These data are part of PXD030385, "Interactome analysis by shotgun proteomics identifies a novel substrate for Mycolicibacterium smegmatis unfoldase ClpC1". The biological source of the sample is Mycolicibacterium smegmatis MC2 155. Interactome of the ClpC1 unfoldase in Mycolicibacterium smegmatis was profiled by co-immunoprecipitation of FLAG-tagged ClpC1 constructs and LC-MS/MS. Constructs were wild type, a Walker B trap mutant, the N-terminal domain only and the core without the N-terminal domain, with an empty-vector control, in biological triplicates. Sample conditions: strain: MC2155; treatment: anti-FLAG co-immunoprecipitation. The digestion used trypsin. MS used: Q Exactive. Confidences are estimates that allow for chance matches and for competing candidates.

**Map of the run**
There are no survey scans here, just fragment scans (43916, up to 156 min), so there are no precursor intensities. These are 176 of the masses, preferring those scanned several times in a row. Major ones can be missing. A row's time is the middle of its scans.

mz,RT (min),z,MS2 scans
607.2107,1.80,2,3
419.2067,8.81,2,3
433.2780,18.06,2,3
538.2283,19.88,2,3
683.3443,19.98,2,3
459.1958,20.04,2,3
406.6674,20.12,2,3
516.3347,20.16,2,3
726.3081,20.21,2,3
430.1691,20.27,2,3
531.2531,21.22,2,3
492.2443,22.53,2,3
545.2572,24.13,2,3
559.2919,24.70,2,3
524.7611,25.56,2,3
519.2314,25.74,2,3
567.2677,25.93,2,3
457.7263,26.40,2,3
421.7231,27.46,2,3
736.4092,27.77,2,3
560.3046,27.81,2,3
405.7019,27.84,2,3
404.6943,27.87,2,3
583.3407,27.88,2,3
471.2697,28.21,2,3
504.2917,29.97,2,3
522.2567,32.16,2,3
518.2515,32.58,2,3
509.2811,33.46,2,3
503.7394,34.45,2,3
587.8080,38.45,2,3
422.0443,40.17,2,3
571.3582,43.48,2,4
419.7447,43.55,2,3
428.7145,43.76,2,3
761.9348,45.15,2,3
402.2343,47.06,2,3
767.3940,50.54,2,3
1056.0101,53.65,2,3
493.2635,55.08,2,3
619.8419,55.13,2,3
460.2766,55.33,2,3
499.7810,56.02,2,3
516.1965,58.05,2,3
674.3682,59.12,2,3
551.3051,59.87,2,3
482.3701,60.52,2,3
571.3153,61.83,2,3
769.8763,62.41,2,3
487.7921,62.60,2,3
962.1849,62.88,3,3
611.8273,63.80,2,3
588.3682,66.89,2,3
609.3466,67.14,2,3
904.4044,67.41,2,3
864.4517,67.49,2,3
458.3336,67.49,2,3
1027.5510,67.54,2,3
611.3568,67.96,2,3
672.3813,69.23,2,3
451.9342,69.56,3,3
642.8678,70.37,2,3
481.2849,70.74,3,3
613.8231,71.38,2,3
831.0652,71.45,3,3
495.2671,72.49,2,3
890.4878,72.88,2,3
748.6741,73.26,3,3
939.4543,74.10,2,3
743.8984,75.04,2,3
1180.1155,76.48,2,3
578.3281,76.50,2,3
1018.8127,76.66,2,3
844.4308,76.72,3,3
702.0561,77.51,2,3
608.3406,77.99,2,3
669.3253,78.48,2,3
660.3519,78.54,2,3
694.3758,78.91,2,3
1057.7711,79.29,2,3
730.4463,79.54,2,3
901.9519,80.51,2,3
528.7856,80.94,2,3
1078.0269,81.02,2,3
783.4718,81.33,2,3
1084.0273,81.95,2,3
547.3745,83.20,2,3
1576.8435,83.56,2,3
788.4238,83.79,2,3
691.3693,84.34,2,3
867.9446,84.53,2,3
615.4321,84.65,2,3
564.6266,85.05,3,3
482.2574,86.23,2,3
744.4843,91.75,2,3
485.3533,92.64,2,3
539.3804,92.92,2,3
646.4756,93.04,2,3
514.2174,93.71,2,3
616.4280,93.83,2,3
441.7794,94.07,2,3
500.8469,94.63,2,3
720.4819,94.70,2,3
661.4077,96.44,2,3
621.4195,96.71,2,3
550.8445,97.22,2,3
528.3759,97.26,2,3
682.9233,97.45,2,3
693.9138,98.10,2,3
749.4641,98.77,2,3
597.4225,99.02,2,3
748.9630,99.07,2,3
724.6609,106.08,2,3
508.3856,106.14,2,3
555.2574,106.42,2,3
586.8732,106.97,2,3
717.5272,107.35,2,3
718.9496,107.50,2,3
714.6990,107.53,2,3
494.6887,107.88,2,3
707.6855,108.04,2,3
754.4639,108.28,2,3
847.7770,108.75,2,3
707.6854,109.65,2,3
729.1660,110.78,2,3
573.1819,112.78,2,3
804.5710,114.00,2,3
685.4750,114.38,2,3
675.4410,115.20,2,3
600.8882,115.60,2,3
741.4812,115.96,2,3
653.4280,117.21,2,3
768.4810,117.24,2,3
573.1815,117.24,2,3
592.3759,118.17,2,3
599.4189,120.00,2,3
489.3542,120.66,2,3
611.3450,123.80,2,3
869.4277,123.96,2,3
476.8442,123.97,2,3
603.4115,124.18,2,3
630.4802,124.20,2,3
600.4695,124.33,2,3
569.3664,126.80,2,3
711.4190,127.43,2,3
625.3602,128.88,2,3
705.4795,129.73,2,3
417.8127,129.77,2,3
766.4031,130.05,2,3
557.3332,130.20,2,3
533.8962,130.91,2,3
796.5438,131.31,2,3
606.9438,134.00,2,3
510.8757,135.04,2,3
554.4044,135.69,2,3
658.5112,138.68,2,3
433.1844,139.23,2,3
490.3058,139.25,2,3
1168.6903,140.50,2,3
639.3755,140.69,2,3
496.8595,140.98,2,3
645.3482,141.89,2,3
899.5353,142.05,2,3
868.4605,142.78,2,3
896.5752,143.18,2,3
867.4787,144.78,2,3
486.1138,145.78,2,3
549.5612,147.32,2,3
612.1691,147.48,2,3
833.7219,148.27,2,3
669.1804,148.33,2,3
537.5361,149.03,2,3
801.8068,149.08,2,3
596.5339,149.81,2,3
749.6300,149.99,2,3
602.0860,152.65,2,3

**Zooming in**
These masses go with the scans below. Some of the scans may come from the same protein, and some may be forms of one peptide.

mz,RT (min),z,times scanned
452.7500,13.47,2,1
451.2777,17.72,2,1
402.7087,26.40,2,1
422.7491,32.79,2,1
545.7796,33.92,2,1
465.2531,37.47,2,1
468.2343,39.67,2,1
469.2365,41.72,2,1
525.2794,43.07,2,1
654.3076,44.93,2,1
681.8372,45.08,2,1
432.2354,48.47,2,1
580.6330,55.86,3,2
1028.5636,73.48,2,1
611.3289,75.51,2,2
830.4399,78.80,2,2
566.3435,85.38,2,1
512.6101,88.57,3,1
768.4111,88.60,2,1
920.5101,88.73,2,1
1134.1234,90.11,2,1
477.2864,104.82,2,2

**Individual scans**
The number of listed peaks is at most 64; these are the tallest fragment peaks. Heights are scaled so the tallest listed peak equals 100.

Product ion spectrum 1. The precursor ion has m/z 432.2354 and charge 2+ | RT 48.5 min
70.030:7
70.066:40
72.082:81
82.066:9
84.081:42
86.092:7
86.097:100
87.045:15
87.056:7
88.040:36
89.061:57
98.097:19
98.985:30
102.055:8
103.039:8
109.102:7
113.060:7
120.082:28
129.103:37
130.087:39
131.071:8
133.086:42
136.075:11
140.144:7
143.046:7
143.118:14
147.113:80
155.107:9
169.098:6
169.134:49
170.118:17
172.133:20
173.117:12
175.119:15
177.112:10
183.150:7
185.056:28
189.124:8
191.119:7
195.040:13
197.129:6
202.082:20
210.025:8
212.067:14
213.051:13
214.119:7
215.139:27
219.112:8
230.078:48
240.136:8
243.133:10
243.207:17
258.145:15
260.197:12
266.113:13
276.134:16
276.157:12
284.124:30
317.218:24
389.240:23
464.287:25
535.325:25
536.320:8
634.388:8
Call: DNVAFGLK, 99%
Protein: ABC-type quaternary amine transporter (MSMEG_6521, A0R6E6)
Peaks accounted for:
m/z 72.082: immonium V
m/z 84.081: immonium K-NH3
m/z 86.097: immonium L/I
m/z 87.056: immonium N
m/z 88.040: a1
m/z 120.082: immonium F
m/z 129.103: y1-H2O
m/z 130.087: y1-NH3
m/z 147.113: y1
m/z 191.119: int. AF-CO
m/z 202.082: a2
m/z 212.067: b2-H2O
m/z 213.051: b2-NH3
m/z 214.119: int. NV
m/z 219.112: int. AF
m/z 230.078: b2
m/z 260.197: y2
m/z 276.134: int. AFG
m/z 317.218: y3
m/z 464.287: y4
m/z 535.325: y5
m/z 634.388: y6

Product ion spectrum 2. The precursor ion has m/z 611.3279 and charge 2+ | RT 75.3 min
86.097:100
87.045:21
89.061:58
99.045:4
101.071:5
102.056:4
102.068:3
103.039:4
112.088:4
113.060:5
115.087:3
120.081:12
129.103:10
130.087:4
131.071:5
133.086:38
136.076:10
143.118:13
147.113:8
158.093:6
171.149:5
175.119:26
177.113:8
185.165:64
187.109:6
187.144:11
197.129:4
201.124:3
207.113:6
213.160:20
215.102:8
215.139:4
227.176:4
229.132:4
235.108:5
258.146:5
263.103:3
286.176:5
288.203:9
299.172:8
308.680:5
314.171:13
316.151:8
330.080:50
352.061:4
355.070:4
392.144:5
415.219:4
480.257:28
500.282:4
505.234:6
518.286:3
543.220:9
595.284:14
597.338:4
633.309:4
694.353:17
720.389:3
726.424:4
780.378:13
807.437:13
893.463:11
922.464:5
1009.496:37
Call: LVSDIVDAYAR, 99%
Protein: PhoH-like protein (MSMEG_4497, A0R0T1)
Peaks accounted for:
m/z 86.097: immonium L/I
m/z 112.088: immonium R-NH3
m/z 136.076: immonium Y
m/z 158.093: y1-NH3
m/z 175.119: y1
m/z 185.165: a2
m/z 187.109: int. VS
m/z 207.113: int. AY-CO
m/z 213.160: b2
m/z 215.102: int. VD
m/z 229.132: y2-NH3
m/z 235.108: int. AY
m/z 316.151: int. SDI
m/z 415.219: b4
m/z 480.257: y4
m/z 595.284: y5
m/z 694.353: y6
m/z 807.437: y7
m/z 922.464: y8
m/z 1009.496: y9

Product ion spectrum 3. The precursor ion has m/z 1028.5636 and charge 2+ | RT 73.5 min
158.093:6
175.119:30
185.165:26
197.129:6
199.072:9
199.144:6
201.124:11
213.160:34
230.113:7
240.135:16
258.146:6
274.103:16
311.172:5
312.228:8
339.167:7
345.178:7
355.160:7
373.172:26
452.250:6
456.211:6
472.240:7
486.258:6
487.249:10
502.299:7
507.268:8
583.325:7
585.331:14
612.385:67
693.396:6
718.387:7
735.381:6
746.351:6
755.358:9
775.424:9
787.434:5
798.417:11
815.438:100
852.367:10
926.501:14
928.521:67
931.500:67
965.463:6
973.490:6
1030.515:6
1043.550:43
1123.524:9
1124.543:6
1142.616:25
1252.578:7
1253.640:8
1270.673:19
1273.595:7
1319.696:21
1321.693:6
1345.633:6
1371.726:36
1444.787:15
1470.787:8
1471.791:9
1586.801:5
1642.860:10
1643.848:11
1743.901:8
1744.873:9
Call: IVVTGDVTQVDLPGGATSGLR isolated at M+1, 99%
Protein: PhoH-like protein (MSMEG_4497, A0R0T1)
Peaks accounted for:
m/z 158.093: y1-NH3
m/z 175.119: y1
m/z 185.165: a2
m/z 199.144: int. VV
m/z 201.124: int. VT
m/z 213.160: b2
m/z 230.113: int. TQ
m/z 240.135: int. VTG-H2O
m/z 258.146: int. VTG
m/z 274.103: int. TGD
m/z 312.228: b3
m/z 373.172: int. VTGD
m/z 585.331: b6
m/z 718.387: y8
m/z 798.417: y9-NH3
m/z 815.438: y9
m/z 928.521: y10
m/z 1043.550: y11
m/z 1142.616: y12
m/z 1253.640: y13-NH3
m/z 1270.673: y13
m/z 1371.726: y14
m/z 1470.787: y15
m/z 1471.791: y15 M+1
m/z 1642.860: y17
m/z 1743.901: y18

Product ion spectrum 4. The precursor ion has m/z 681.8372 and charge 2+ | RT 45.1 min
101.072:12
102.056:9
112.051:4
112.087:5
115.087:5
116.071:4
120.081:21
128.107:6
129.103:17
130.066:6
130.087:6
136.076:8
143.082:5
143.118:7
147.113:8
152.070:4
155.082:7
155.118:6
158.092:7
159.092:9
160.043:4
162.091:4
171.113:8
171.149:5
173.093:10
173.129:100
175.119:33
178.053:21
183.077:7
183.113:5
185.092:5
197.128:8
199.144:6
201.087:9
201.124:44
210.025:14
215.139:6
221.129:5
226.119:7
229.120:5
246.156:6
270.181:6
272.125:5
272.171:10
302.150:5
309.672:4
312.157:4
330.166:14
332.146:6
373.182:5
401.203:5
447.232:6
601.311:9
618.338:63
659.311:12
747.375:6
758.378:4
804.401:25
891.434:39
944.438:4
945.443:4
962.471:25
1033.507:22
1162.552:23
Call: TVEAASGEPFGAAR, 99%
Protein: glycogen phosphorylase (MSMEG_4915, A0R1Y2)
Peaks accounted for:
m/z 102.056: immonium E
m/z 112.087: immonium R-NH3
m/z 115.087: int. AA-CO
m/z 120.081: immonium F
m/z 143.082: int. AA
m/z 158.092: y1-NH3
m/z 173.093: int. EA-CO
m/z 173.129: a2
m/z 175.119: y1
m/z 183.077: int. EA-H2O
m/z 183.113: b2-H2O
m/z 201.087: int. EA
m/z 201.124: b2
m/z 229.120: int. VE
m/z 246.156: y2
m/z 272.125: int. EAA
m/z 302.150: int. PFG
m/z 312.157: b3-H2O
m/z 330.166: b3
m/z 401.203: b4
m/z 601.311: y6-NH3
m/z 618.338: y6
m/z 747.375: y7
m/z 804.401: y8
m/z 891.434: y9
m/z 945.443: y10-NH3
m/z 962.471: y10
m/z 1033.507: y11
m/z 1162.552: y12

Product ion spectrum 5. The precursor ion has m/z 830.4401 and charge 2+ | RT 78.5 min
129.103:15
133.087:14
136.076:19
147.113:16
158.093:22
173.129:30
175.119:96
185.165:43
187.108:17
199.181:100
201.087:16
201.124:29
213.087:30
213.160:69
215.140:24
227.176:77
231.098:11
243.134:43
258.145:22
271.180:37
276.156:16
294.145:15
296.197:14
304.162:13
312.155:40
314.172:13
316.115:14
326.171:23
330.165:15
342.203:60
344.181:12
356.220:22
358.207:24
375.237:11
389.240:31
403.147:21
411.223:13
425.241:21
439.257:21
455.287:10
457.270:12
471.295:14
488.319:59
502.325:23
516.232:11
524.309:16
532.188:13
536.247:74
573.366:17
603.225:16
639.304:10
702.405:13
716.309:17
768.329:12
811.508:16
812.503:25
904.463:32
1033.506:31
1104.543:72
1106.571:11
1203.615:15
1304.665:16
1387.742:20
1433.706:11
Call: LLETVAESDEALLEK, 99%
Protein: Elongation factor G (fusA, A4ZHU4)
Peaks accounted for:
m/z 129.103: y1-H2O
m/z 147.113: y1
m/z 199.181: a2
m/z 227.176: b2
m/z 258.145: y2-H2O
m/z 276.156: y2
m/z 312.155: int. ETV-H2O
m/z 314.172: int. EAL
m/z 316.115: int. DEA
m/z 326.171: int. LET-H2O
m/z 330.165: int. ETV
m/z 344.181: int. LET
m/z 356.220: b3
m/z 389.240: y3
m/z 403.147: int. AESD
m/z 439.257: b4-H2O
m/z 457.270: b4
m/z 502.325: y4
m/z 573.366: y5
m/z 702.405: y6
m/z 904.463: y8
m/z 1033.506: y9
m/z 1104.543: y10
m/z 1203.615: y11
m/z 1304.665: y12
m/z 1433.706: y13

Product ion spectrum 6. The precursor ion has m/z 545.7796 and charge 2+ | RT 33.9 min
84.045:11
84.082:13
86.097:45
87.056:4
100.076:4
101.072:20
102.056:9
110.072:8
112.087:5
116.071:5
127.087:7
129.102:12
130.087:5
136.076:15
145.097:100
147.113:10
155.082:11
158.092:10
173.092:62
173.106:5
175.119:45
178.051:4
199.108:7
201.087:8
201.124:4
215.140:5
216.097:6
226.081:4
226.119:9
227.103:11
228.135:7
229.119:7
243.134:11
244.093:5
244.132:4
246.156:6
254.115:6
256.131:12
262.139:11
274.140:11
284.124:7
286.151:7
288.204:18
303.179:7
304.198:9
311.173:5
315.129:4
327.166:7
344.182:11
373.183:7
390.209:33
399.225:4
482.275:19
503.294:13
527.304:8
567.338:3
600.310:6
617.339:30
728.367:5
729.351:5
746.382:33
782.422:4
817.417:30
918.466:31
Call: TATAENISQR, 99%
Protein: ATP-dependent RNA helicase DeaD (deaD, A0R2A4)
Peaks accounted for:
m/z 84.045: immonium E-H2O
m/z 86.097: immonium L/I
m/z 87.056: immonium N
m/z 101.072: immonium Q
m/z 102.056: immonium E
m/z 112.087: immonium R-NH3
m/z 145.097: a2
m/z 155.082: b2-H2O
m/z 158.092: y1-NH3
m/z 173.092: b2
m/z 175.119: y1
m/z 201.087: int. AE
m/z 201.124: int. IS
m/z 216.097: int. SQ
m/z 226.081: int. EN-H2O
m/z 226.119: int. ATA-H2O
m/z 228.135: int. NI
m/z 244.093: int. EN
m/z 244.132: int. ATA
m/z 256.131: b3-H2O
m/z 274.140: b3
m/z 286.151: y2-NH3
m/z 303.179: y2
m/z 315.129: int. AEN
m/z 327.166: b4-H2O
m/z 373.183: y3-NH3
m/z 390.209: y3
m/z 503.294: y4
m/z 600.310: y5-NH3
m/z 617.339: y5
m/z 728.367: y6-H2O
m/z 729.351: y6-NH3
m/z 746.382: y6
m/z 817.417: y7
m/z 918.466: y8

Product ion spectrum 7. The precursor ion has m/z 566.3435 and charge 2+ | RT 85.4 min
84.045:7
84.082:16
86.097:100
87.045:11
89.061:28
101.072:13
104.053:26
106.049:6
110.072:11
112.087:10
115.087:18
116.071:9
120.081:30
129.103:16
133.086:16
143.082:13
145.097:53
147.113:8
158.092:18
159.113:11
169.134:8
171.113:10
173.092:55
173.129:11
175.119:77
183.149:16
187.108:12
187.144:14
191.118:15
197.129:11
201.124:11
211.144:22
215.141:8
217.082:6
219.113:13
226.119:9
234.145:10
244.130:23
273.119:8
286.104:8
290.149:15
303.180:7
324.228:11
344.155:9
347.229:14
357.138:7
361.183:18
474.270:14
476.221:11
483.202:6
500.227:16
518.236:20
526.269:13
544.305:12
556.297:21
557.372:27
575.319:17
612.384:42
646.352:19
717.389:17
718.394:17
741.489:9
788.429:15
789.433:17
Call: TAAFAIPILSK, 99%
Protein: ATP-dependent RNA helicase DeaD (deaD, A0R2A4)
Peaks accounted for:
m/z 84.082: immonium K-NH3
m/z 86.097: immonium L/I
m/z 120.081: immonium F
m/z 129.103: y1-H2O
m/z 145.097: a2
m/z 147.113: y1
m/z 173.092: b2
m/z 226.119: b3-H2O
m/z 234.145: y2
m/z 244.130: b3
m/z 290.149: int. AAF
m/z 324.228: int. IPI
m/z 347.229: y3
m/z 557.372: y5
m/z 575.319: b6
m/z 741.489: y7

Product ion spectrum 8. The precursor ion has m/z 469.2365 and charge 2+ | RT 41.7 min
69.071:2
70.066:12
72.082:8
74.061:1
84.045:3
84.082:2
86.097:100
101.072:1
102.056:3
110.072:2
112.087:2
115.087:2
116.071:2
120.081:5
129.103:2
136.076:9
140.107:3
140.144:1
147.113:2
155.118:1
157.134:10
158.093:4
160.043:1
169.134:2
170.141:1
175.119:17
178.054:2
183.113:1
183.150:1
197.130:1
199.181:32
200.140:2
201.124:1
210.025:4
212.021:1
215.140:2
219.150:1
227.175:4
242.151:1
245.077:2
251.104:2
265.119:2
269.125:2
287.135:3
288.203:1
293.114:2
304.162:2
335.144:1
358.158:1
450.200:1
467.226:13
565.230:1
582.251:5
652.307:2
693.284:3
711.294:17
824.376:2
Call: LIEDYER, 99%
Protein: ATP-dependent RNA helicase DeaD (deaD, A0R2A4)
Peaks accounted for:
m/z 84.045: immonium E-H2O
m/z 86.097: immonium L/I
m/z 102.056: immonium E
m/z 112.087: immonium R-NH3
m/z 136.076: immonium Y
m/z 158.093: y1-NH3
m/z 175.119: y1
m/z 199.181: a2
m/z 227.175: b2
m/z 245.077: int. ED
m/z 265.119: int. YE-CO
m/z 287.135: y2-NH3
m/z 293.114: int. YE
m/z 304.162: y2
m/z 358.158: int. IED
m/z 450.200: y3-NH3
m/z 467.226: y3
m/z 565.230: y4-NH3
m/z 582.251: y4
m/z 693.284: y5-H2O
m/z 711.294: y5
m/z 824.376: y6

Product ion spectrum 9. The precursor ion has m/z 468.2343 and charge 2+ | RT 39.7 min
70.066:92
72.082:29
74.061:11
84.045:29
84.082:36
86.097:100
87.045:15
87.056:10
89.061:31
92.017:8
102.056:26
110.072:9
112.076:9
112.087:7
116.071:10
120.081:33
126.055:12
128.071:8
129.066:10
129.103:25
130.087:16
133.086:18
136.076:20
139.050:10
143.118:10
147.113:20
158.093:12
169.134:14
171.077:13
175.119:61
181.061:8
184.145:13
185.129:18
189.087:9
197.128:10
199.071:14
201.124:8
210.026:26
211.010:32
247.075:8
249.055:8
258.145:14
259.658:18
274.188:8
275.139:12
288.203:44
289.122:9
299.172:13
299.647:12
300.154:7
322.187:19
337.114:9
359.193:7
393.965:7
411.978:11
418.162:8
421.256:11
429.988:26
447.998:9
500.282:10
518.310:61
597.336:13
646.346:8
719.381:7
Call: ESSNPVFR, 99%
Protein: Conserved transmembrane protein (MSMEI_5136, I7FJS4)
Peaks accounted for:
m/z 70.066: immonium P
m/z 72.082: immonium V
m/z 84.045: immonium E-H2O
m/z 87.056: immonium N
m/z 102.056: a1
m/z 112.087: immonium R-NH3
m/z 120.081: immonium F
m/z 158.093: y1-NH3
m/z 175.119: y1
m/z 189.087: a2
m/z 199.071: b2-H2O
m/z 259.658: y4^2+
m/z 322.187: y2
m/z 418.162: b4
m/z 421.256: y3
m/z 518.310: y4
m/z 719.381: y6

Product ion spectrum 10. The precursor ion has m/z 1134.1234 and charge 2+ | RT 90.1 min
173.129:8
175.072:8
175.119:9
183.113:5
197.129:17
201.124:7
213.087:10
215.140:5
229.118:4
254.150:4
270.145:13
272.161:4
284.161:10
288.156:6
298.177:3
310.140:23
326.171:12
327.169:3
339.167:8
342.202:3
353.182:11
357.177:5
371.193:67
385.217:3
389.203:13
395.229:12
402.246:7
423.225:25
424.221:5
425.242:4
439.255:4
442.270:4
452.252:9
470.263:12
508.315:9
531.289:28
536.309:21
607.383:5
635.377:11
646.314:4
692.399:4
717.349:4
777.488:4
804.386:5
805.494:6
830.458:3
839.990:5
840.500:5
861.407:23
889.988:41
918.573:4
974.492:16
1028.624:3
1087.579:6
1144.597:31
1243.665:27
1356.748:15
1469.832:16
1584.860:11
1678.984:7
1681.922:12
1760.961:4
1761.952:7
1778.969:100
Call: SSITVPPDIIVGLLGSADENLR isolated at M+1, 99%
Protein: PhoH-like protein (MSMEG_4497, A0R0T1)
Peaks accounted for:
m/z 173.129: int. SI-CO
m/z 175.072: b2
m/z 175.119: y1
m/z 183.113: int. SI-H2O
m/z 197.129: int. VP
m/z 201.124: int. SI
m/z 213.087: int. PD
m/z 215.140: int. IT
m/z 229.118: int. DI
m/z 270.145: b3-H2O
m/z 288.156: b3
m/z 298.177: int. TVP
m/z 310.140: int. PPD
m/z 326.171: int. PDI
m/z 339.167: int. ENL-H2O
m/z 342.202: int. DII
m/z 357.177: int. ENL
m/z 371.193: b4-H2O
m/z 385.217: y3-NH3
m/z 389.203: b4
m/z 395.229: int. TVPP
m/z 402.246: y3
m/z 423.225: int. PPDI
m/z 439.255: int. PDII
m/z 470.263: b5-H2O
m/z 531.289: y4
m/z 536.309: int. PPDII
m/z 635.377: int. PPDIIV
m/z 646.314: y5
m/z 717.349: y6
m/z 804.386: y7
m/z 861.407: y8
m/z 889.988: y17^2+
m/z 974.492: y9
m/z 1087.579: y10
m/z 1144.597: y11
m/z 1243.665: y12
m/z 1356.748: y13
m/z 1469.832: y14
m/z 1584.860: y15
m/z 1681.922: y16
m/z 1760.961: y17-H2O
m/z 1761.952: y17-NH3
m/z 1778.969: y17

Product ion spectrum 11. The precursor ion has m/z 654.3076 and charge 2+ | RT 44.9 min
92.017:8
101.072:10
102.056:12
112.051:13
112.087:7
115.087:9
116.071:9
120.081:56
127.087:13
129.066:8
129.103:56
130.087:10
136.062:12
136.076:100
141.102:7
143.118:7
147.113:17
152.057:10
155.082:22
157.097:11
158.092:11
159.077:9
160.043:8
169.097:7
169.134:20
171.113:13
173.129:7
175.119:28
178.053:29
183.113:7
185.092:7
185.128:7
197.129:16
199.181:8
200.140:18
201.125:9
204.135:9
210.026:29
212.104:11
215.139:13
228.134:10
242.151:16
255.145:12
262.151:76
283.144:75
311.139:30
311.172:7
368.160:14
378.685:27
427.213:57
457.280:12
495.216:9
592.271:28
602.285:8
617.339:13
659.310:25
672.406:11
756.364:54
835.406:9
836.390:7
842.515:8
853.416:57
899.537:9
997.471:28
Call: YFGSPPGGPADSR, 99%
Protein: glycogen phosphorylase (MSMEG_4915, A0R1Y2)
Peaks accounted for:
m/z 112.087: immonium R-NH3
m/z 120.081: immonium F
m/z 127.087: int. PG-CO
m/z 136.076: immonium Y
m/z 141.102: int. PA-CO
m/z 155.082: int. PG
m/z 157.097: int. SP-CO
m/z 158.092: y1-NH3
m/z 169.097: int. PA
m/z 175.119: y1
m/z 185.092: int. SP
m/z 212.104: int. PGG
m/z 262.151: y2
m/z 283.144: a2
m/z 311.139: b2
m/z 368.160: b3
m/z 378.685: y8^2+
m/z 427.213: y9^2+
m/z 495.216: int. PGGPAD
m/z 602.285: y6
m/z 659.310: y7
m/z 756.364: y8
m/z 835.406: y9-H2O
m/z 836.390: y9-NH3
m/z 853.416: y9
m/z 997.471: y11

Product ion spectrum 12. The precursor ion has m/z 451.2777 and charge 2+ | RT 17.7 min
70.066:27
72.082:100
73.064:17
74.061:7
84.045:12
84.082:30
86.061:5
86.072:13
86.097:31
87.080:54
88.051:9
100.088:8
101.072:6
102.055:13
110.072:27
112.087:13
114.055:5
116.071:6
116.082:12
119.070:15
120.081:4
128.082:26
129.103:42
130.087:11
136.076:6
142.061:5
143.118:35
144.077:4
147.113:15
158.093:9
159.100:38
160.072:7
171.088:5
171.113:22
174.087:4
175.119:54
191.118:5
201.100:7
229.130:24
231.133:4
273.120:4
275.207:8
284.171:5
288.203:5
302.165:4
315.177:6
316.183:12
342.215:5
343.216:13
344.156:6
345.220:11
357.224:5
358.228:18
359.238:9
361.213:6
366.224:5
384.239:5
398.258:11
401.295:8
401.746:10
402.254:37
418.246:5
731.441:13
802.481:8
Call: VAGSQALKK, 95%
Protein: Elongation factor G (fusA, A4ZHU4)
Peaks accounted for:
m/z 72.082: immonium V
m/z 84.045: immonium Q-NH3
m/z 84.082: immonium K-NH3
m/z 86.097: immonium L/I
m/z 101.072: immonium Q
m/z 129.103: y1-H2O
m/z 130.087: y1-NH3
m/z 143.118: a2
m/z 147.113: y1
m/z 171.113: b2
m/z 273.120: int. GSQ
m/z 275.207: y2
m/z 344.156: int. AGSQ
m/z 366.224: y7^2+
m/z 401.746: y8^2+
m/z 731.441: y7
m/z 802.481: y8

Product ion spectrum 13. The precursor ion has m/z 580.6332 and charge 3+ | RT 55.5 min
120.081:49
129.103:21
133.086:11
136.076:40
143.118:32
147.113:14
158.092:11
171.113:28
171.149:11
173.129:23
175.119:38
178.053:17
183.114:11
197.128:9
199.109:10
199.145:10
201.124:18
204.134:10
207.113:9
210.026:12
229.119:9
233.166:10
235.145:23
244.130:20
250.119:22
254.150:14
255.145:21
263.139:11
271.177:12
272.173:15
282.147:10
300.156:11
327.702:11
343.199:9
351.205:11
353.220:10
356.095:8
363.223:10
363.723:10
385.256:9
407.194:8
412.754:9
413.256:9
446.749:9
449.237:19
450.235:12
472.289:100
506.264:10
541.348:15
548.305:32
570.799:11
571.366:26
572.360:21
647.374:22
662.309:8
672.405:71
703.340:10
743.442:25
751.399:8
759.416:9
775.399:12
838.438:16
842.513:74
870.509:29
Call: VYSGVVESGSQVVNSTK, 90%
Protein: Elongation factor G (fusA, A4ZHU4)
Peaks accounted for:
m/z 129.103: y1-H2O
m/z 136.076: immonium Y
m/z 147.113: y1
m/z 235.145: a2
m/z 263.139: b2
m/z 407.194: b4
m/z 449.237: y4
m/z 506.264: b5
m/z 548.305: y5
m/z 647.374: y6

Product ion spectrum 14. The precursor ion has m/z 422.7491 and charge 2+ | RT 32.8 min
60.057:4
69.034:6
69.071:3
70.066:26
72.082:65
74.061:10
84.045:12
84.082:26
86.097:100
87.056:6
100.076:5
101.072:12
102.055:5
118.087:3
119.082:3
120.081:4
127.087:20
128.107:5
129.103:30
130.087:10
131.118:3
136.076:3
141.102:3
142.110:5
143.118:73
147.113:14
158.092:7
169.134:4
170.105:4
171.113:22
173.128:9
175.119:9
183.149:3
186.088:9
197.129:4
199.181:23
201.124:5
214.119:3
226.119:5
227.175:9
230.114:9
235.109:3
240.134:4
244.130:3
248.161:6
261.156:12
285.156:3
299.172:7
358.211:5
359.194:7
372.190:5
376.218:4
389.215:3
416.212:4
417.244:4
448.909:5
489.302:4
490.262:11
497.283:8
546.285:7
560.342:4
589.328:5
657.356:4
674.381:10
Call: AVNALQTK, 99%
Protein: PhoH-like protein (MSMEG_4497, A0R0T1)
Peaks accounted for:
m/z 72.082: immonium V
m/z 74.061: immonium T
m/z 84.045: immonium Q-NH3
m/z 84.082: immonium K-NH3
m/z 86.097: immonium L/I
m/z 87.056: immonium N
m/z 101.072: immonium Q
m/z 129.103: y1-H2O
m/z 130.087: y1-NH3
m/z 143.118: a2
m/z 147.113: y1
m/z 158.092: int. NA-CO
m/z 171.113: b2
m/z 186.088: int. NA
m/z 214.119: int. VN
m/z 230.114: int. QT
m/z 248.161: y2
m/z 285.156: b3
m/z 299.172: int. NAL
m/z 358.211: y3-H2O
m/z 359.194: y3-NH3
m/z 376.218: y3
m/z 489.302: y4
m/z 560.342: y5
m/z 657.356: y6-NH3
m/z 674.381: y6

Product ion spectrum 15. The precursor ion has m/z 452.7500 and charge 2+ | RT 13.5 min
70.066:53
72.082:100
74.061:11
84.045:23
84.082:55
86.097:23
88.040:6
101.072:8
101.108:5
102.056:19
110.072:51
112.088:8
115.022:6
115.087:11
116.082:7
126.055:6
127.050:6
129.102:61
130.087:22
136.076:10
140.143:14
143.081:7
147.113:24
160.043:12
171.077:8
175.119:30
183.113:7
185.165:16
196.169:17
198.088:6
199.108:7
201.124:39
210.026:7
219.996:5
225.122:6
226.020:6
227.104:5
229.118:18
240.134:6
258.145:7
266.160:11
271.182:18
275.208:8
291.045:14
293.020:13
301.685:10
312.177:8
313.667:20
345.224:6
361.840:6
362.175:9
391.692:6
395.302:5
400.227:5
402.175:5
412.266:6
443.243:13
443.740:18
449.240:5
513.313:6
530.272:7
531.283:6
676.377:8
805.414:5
Call: VEYTHKK, 99%
Protein: Elongation factor G (fusA, A4ZHU4)
Peaks accounted for:
m/z 72.082: immonium V
m/z 74.061: immonium T
m/z 84.045: immonium E-H2O
m/z 84.082: immonium K-NH3
m/z 101.108: immonium K
m/z 102.056: immonium E
m/z 110.072: immonium H
m/z 129.102: y1-H2O
m/z 130.087: y1-NH3
m/z 136.076: immonium Y
m/z 147.113: y1
m/z 201.124: a2
m/z 229.118: b2
m/z 275.208: y2
m/z 402.175: int. YTH
m/z 412.266: y3
m/z 443.740: precursor-H2O^2+
m/z 513.313: y4
m/z 530.272: int. YTHK
m/z 676.377: y5
m/z 805.414: y6

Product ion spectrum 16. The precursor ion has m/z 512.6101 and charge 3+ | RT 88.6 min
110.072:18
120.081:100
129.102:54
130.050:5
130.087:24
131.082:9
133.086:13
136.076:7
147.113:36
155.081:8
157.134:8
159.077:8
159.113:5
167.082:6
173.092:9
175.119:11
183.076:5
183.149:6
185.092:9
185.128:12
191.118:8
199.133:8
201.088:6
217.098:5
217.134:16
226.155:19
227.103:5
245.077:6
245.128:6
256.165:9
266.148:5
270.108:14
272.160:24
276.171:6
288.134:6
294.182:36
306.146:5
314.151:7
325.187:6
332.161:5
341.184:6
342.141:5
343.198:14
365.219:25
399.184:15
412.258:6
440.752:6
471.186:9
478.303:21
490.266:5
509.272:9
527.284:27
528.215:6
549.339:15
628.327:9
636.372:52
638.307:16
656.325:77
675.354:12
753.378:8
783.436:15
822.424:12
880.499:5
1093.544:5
Call: KPSVDEPFSALAFK, 99%
Protein: Elongation factor G (fusA, A4ZHU4)
Peaks accounted for:
m/z 120.081: immonium F
m/z 129.102: y1-H2O
m/z 130.087: y1-NH3
m/z 131.082: int. SA-CO
m/z 147.113: y1
m/z 157.134: int. AL-CO
m/z 159.077: int. SA
m/z 167.082: int. PS-H2O
m/z 185.092: int. PS
m/z 185.128: int. AL
m/z 217.134: int. PF-CO
m/z 226.155: b2
m/z 227.103: int. EP
m/z 245.077: int. DE
m/z 245.128: int. PF
m/z 256.165: int. ALA
m/z 272.160: int. SAL
m/z 276.171: y2-H2O
m/z 288.134: int. FSA-H2O
m/z 294.182: y2
m/z 306.146: int. FSA
m/z 314.151: int. PFS-H2O
m/z 332.161: int. PFS
m/z 343.198: int. SALA
m/z 365.219: y3
m/z 412.258: b4
m/z 440.752: y8^2+
m/z 478.303: y4
m/z 509.272: b5-H2O
m/z 527.284: b5
m/z 549.339: y5
m/z 628.327: a6
m/z 636.372: y6
m/z 656.325: b6
m/z 753.378: b7
m/z 783.436: y7
m/z 880.499: y8

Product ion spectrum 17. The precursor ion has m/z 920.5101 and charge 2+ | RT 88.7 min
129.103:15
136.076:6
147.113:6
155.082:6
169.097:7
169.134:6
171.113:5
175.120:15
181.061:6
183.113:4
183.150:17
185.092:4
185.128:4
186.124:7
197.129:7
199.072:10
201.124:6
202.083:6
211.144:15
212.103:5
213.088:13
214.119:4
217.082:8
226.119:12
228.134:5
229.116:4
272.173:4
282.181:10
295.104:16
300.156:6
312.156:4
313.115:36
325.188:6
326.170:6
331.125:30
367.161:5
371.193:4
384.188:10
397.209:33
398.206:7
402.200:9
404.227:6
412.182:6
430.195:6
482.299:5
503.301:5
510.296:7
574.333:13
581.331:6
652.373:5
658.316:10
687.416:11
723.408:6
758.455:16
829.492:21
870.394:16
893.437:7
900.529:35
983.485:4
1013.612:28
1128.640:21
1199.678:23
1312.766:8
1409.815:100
Call: ESNVPLADIAAALAVQTR isolated at M+1, 99%
Protein: ATP-dependent RNA helicase DeaD (deaD, A0R2A4)
Peaks accounted for:
m/z 169.134: int. VP-CO
m/z 171.113: int. AV
m/z 175.120: y1
m/z 183.150: int. PL-CO
m/z 185.128: int. LA
m/z 186.124: int. NV-CO
m/z 197.129: int. VP
m/z 199.072: b2-H2O
m/z 202.083: int. SN
m/z 211.144: int. PL
m/z 214.119: int. NV
m/z 217.082: b2
m/z 228.134: int. VQ
m/z 282.181: int. PLA
m/z 300.156: int. LAD
m/z 313.115: b3-H2O
m/z 331.125: b3
m/z 371.193: int. ADIA
m/z 397.209: int. PLAD
m/z 398.206: int. SNVP
m/z 402.200: a4
m/z 404.227: y3
m/z 412.182: b4-H2O
m/z 430.195: b4
m/z 510.296: int. PLADI
m/z 574.333: y5
m/z 581.331: int. PLADIA
m/z 687.416: y6
m/z 758.455: y7
m/z 829.492: y8
m/z 900.529: y9
m/z 1013.612: y10
m/z 1128.640: y11
m/z 1199.678: y12
m/z 1312.766: y13
m/z 1409.815: y14

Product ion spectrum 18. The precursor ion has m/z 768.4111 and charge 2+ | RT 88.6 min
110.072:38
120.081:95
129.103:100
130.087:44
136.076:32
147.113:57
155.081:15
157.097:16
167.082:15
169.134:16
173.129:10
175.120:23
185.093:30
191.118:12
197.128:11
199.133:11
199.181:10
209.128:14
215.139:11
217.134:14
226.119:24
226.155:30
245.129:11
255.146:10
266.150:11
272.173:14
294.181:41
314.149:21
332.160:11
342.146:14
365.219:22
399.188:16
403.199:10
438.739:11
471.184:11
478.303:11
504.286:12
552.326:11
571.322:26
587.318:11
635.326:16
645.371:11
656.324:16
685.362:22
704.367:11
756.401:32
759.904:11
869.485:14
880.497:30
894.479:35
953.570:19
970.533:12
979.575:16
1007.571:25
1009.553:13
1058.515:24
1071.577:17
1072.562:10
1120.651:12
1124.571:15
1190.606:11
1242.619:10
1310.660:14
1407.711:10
The same neutral mass as scan 16, at another charge and at about the same time. Shared peaks include that scan's b2, b6, y1, y2, y3, y4 and y8.
Call: KPSVDEPFSALAFK, 99%
Protein: Elongation factor G (fusA, A4ZHU4)
Peaks accounted for:
m/z 120.081: immonium F
m/z 129.103: y1-H2O
m/z 130.087: y1-NH3
m/z 147.113: y1
m/z 209.128: b2-NH3
m/z 226.155: b2
m/z 294.181: y2
m/z 314.149: int. PFS-H2O
m/z 332.160: int. PFS
m/z 365.219: y3
m/z 399.188: int. PSVD
m/z 403.199: int. PFSA
m/z 478.303: y4
m/z 587.318: int. PFSALA
m/z 656.324: b6
m/z 704.367: y13^2+
m/z 759.904: precursor-NH3^2+
m/z 880.497: y8
m/z 1058.515: b10
m/z 1124.571: y10
m/z 1242.619: b12
m/z 1310.660: y12
m/z 1407.711: y13

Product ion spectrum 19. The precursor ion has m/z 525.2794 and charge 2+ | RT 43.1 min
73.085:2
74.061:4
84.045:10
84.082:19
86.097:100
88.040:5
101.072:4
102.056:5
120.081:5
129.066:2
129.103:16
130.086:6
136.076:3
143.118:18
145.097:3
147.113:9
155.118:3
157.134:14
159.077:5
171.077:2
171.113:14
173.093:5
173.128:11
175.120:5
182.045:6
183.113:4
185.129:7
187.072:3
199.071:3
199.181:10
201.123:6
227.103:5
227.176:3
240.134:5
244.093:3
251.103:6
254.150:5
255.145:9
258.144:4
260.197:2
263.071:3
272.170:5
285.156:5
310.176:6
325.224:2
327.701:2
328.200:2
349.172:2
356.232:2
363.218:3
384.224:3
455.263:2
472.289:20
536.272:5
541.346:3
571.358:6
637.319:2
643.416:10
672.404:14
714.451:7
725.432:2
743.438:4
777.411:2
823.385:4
Call: ILADTPEYK, 98%
Protein: ATP-dependent RNA helicase DeaD (deaD, A0R2A4)
Peaks accounted for:
m/z 74.061: immonium T
m/z 84.045: immonium E-H2O
m/z 84.082: immonium K-NH3
m/z 86.097: immonium L/I
m/z 88.040: immonium D
m/z 102.056: immonium E
m/z 129.103: y1-H2O
m/z 130.086: y1-NH3
m/z 136.076: immonium Y
m/z 147.113: y1
m/z 199.181: a2
m/z 227.176: b2
m/z 310.176: y2
m/z 536.272: y4
m/z 637.319: y5
m/z 823.385: y7

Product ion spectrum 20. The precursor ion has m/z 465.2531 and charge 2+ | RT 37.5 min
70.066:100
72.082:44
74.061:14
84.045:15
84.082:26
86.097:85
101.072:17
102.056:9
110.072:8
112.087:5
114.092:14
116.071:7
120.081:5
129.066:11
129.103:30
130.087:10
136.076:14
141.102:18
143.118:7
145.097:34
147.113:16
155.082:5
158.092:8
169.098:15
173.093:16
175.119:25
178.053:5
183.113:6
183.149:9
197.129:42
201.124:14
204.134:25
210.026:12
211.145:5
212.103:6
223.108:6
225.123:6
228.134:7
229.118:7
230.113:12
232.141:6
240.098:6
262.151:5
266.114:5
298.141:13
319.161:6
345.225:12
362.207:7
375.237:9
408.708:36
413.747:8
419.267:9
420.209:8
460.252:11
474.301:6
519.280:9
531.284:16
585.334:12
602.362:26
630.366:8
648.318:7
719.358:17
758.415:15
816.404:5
Call: IPAEVTDGK, 99%
Protein: ABC-type quaternary amine transporter (MSMEG_6521, A0R6E6)
Peaks accounted for:
m/z 70.066: immonium P
m/z 72.082: immonium V
m/z 74.061: immonium T
m/z 84.045: immonium E-H2O
m/z 84.082: immonium K-NH3
m/z 86.097: immonium L/I
m/z 102.056: immonium E
m/z 129.103: y1-H2O
m/z 130.087: y1-NH3
m/z 147.113: y1
m/z 183.149: a2
m/z 204.134: y2
m/z 211.145: b2
m/z 298.141: int. PAE
m/z 319.161: y3
m/z 408.708: y8^2+
m/z 420.209: y4
m/z 519.280: y5
m/z 648.318: y6
m/z 719.358: y7
m/z 816.404: y8
Probably co-isolated: TAGAVADAVR/2 at m/z 465.75, with b2 173.093, y1 175.119, b3 230.113, y3 345.225, y4 460.252, y8 758.415

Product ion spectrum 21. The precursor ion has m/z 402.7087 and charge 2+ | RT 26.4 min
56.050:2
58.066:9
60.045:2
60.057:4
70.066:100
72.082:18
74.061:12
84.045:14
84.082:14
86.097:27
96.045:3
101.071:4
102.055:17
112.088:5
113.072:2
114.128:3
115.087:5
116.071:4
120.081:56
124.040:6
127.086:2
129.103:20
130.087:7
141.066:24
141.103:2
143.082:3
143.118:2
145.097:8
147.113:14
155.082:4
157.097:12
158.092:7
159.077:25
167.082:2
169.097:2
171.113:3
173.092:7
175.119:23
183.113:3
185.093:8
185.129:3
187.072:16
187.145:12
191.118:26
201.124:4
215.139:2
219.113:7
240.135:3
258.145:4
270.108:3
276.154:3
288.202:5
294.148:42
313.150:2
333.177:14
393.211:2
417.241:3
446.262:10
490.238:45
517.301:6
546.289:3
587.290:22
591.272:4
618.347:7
Call: GETALGEK, 99%
Protein: Elongation factor G (fusA, A4ZHU4)
Peaks accounted for:
m/z 74.061: immonium T
m/z 84.045: immonium E-H2O
m/z 84.082: immonium K-NH3
m/z 86.097: immonium L/I
m/z 102.055: immonium E
m/z 129.103: y1-H2O
m/z 130.087: y1-NH3
m/z 147.113: y1
m/z 159.077: a2
m/z 187.072: b2
m/z 258.145: y2-H2O
m/z 270.108: b3-H2O
m/z 276.154: y2
m/z 333.177: y3
m/z 446.262: y4
m/z 517.301: y5
m/z 618.347: y6

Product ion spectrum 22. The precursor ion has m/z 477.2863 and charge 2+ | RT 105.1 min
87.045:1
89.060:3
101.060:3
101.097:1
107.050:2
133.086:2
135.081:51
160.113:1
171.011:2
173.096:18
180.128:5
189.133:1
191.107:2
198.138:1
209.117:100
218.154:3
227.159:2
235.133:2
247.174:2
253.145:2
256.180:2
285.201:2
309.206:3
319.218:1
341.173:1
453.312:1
Call: unassigned

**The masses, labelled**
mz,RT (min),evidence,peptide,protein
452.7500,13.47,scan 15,VEYTHKK,fusA
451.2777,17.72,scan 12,VAGSQALKK,fusA
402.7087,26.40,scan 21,GETALGEK,fusA
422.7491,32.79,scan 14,AVNALQTK,PhoH-like protein (A0R0T1)
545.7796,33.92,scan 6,TATAENISQR,deaD
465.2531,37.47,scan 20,IPAEVTDGK,ABC-type quaternary amine transporter (A0R6E6)
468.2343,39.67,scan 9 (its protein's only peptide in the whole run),ESSNPVFR,Conserved transmembrane protein (I7FJS4) (rests on one peptide)
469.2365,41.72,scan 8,LIEDYER,deaD
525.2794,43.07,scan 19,ILADTPEYK,deaD
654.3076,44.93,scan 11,YFGSPPGGPADSR,glycogen phosphorylase (A0R1Y2)
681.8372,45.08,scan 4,TVEAASGEPFGAAR,glycogen phosphorylase (A0R1Y2)
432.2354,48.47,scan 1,DNVAFGLK,ABC-type quaternary amine transporter (A0R6E6)
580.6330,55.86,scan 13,VYSGVVESGSQVVNSTK,fusA
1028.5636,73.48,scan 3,IVVTGDVTQVDLPGGATSGLR isolated at M+1,PhoH-like protein (A0R0T1)
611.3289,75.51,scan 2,LVSDIVDAYAR,PhoH-like protein (A0R0T1)
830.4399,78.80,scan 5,LLETVAESDEALLEK,fusA
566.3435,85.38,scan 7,TAAFAIPILSK,deaD
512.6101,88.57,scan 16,KPSVDEPFSALAFK,fusA
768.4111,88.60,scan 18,KPSVDEPFSALAFK,fusA
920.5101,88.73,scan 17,ESNVPLADIAAALAVQTR isolated at M+1,deaD
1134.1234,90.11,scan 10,SSITVPPDIIVGLLGSADENLR isolated at M+1,PhoH-like protein (A0R0T1)
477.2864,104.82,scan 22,unassigned,-

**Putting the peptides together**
- Scans 1 and 20: 2 peptides of ABC-type quaternary amine transporter (MSMEG_6521, A0R6E6). These scans cover residues 107-114 and 253-261 of its 354 residues.
- Scans 2, 3, 10 and 14: 4 peptides of PhoH-like protein (MSMEG_4497, A0R0T1). These scans cover residues 20-41, 161-168, 270-290 and 317-327 of its 348 residues.
- Scans 4 and 11: 2 peptides of glycogen phosphorylase (MSMEG_4915, A0R1Y2). These scans cover residues 339-351 and 728-741 of its 866 residues.
- Scans 5, 12, 13, 15, 16, 18 and 21: 6 peptides of Elongation factor G (fusA, A4ZHU4). These scans cover residues 191-198, 219-233, 307-320, 335-351, 498-504 and 591-599 of its 701 residues.
- Scans 6, 7, 8, 17 and 19: 5 peptides of ATP-dependent RNA helicase DeaD (deaD, A0R2A4). These scans cover residues 72-82, 188-196, 229-238 and 421-445 of its 581 residues.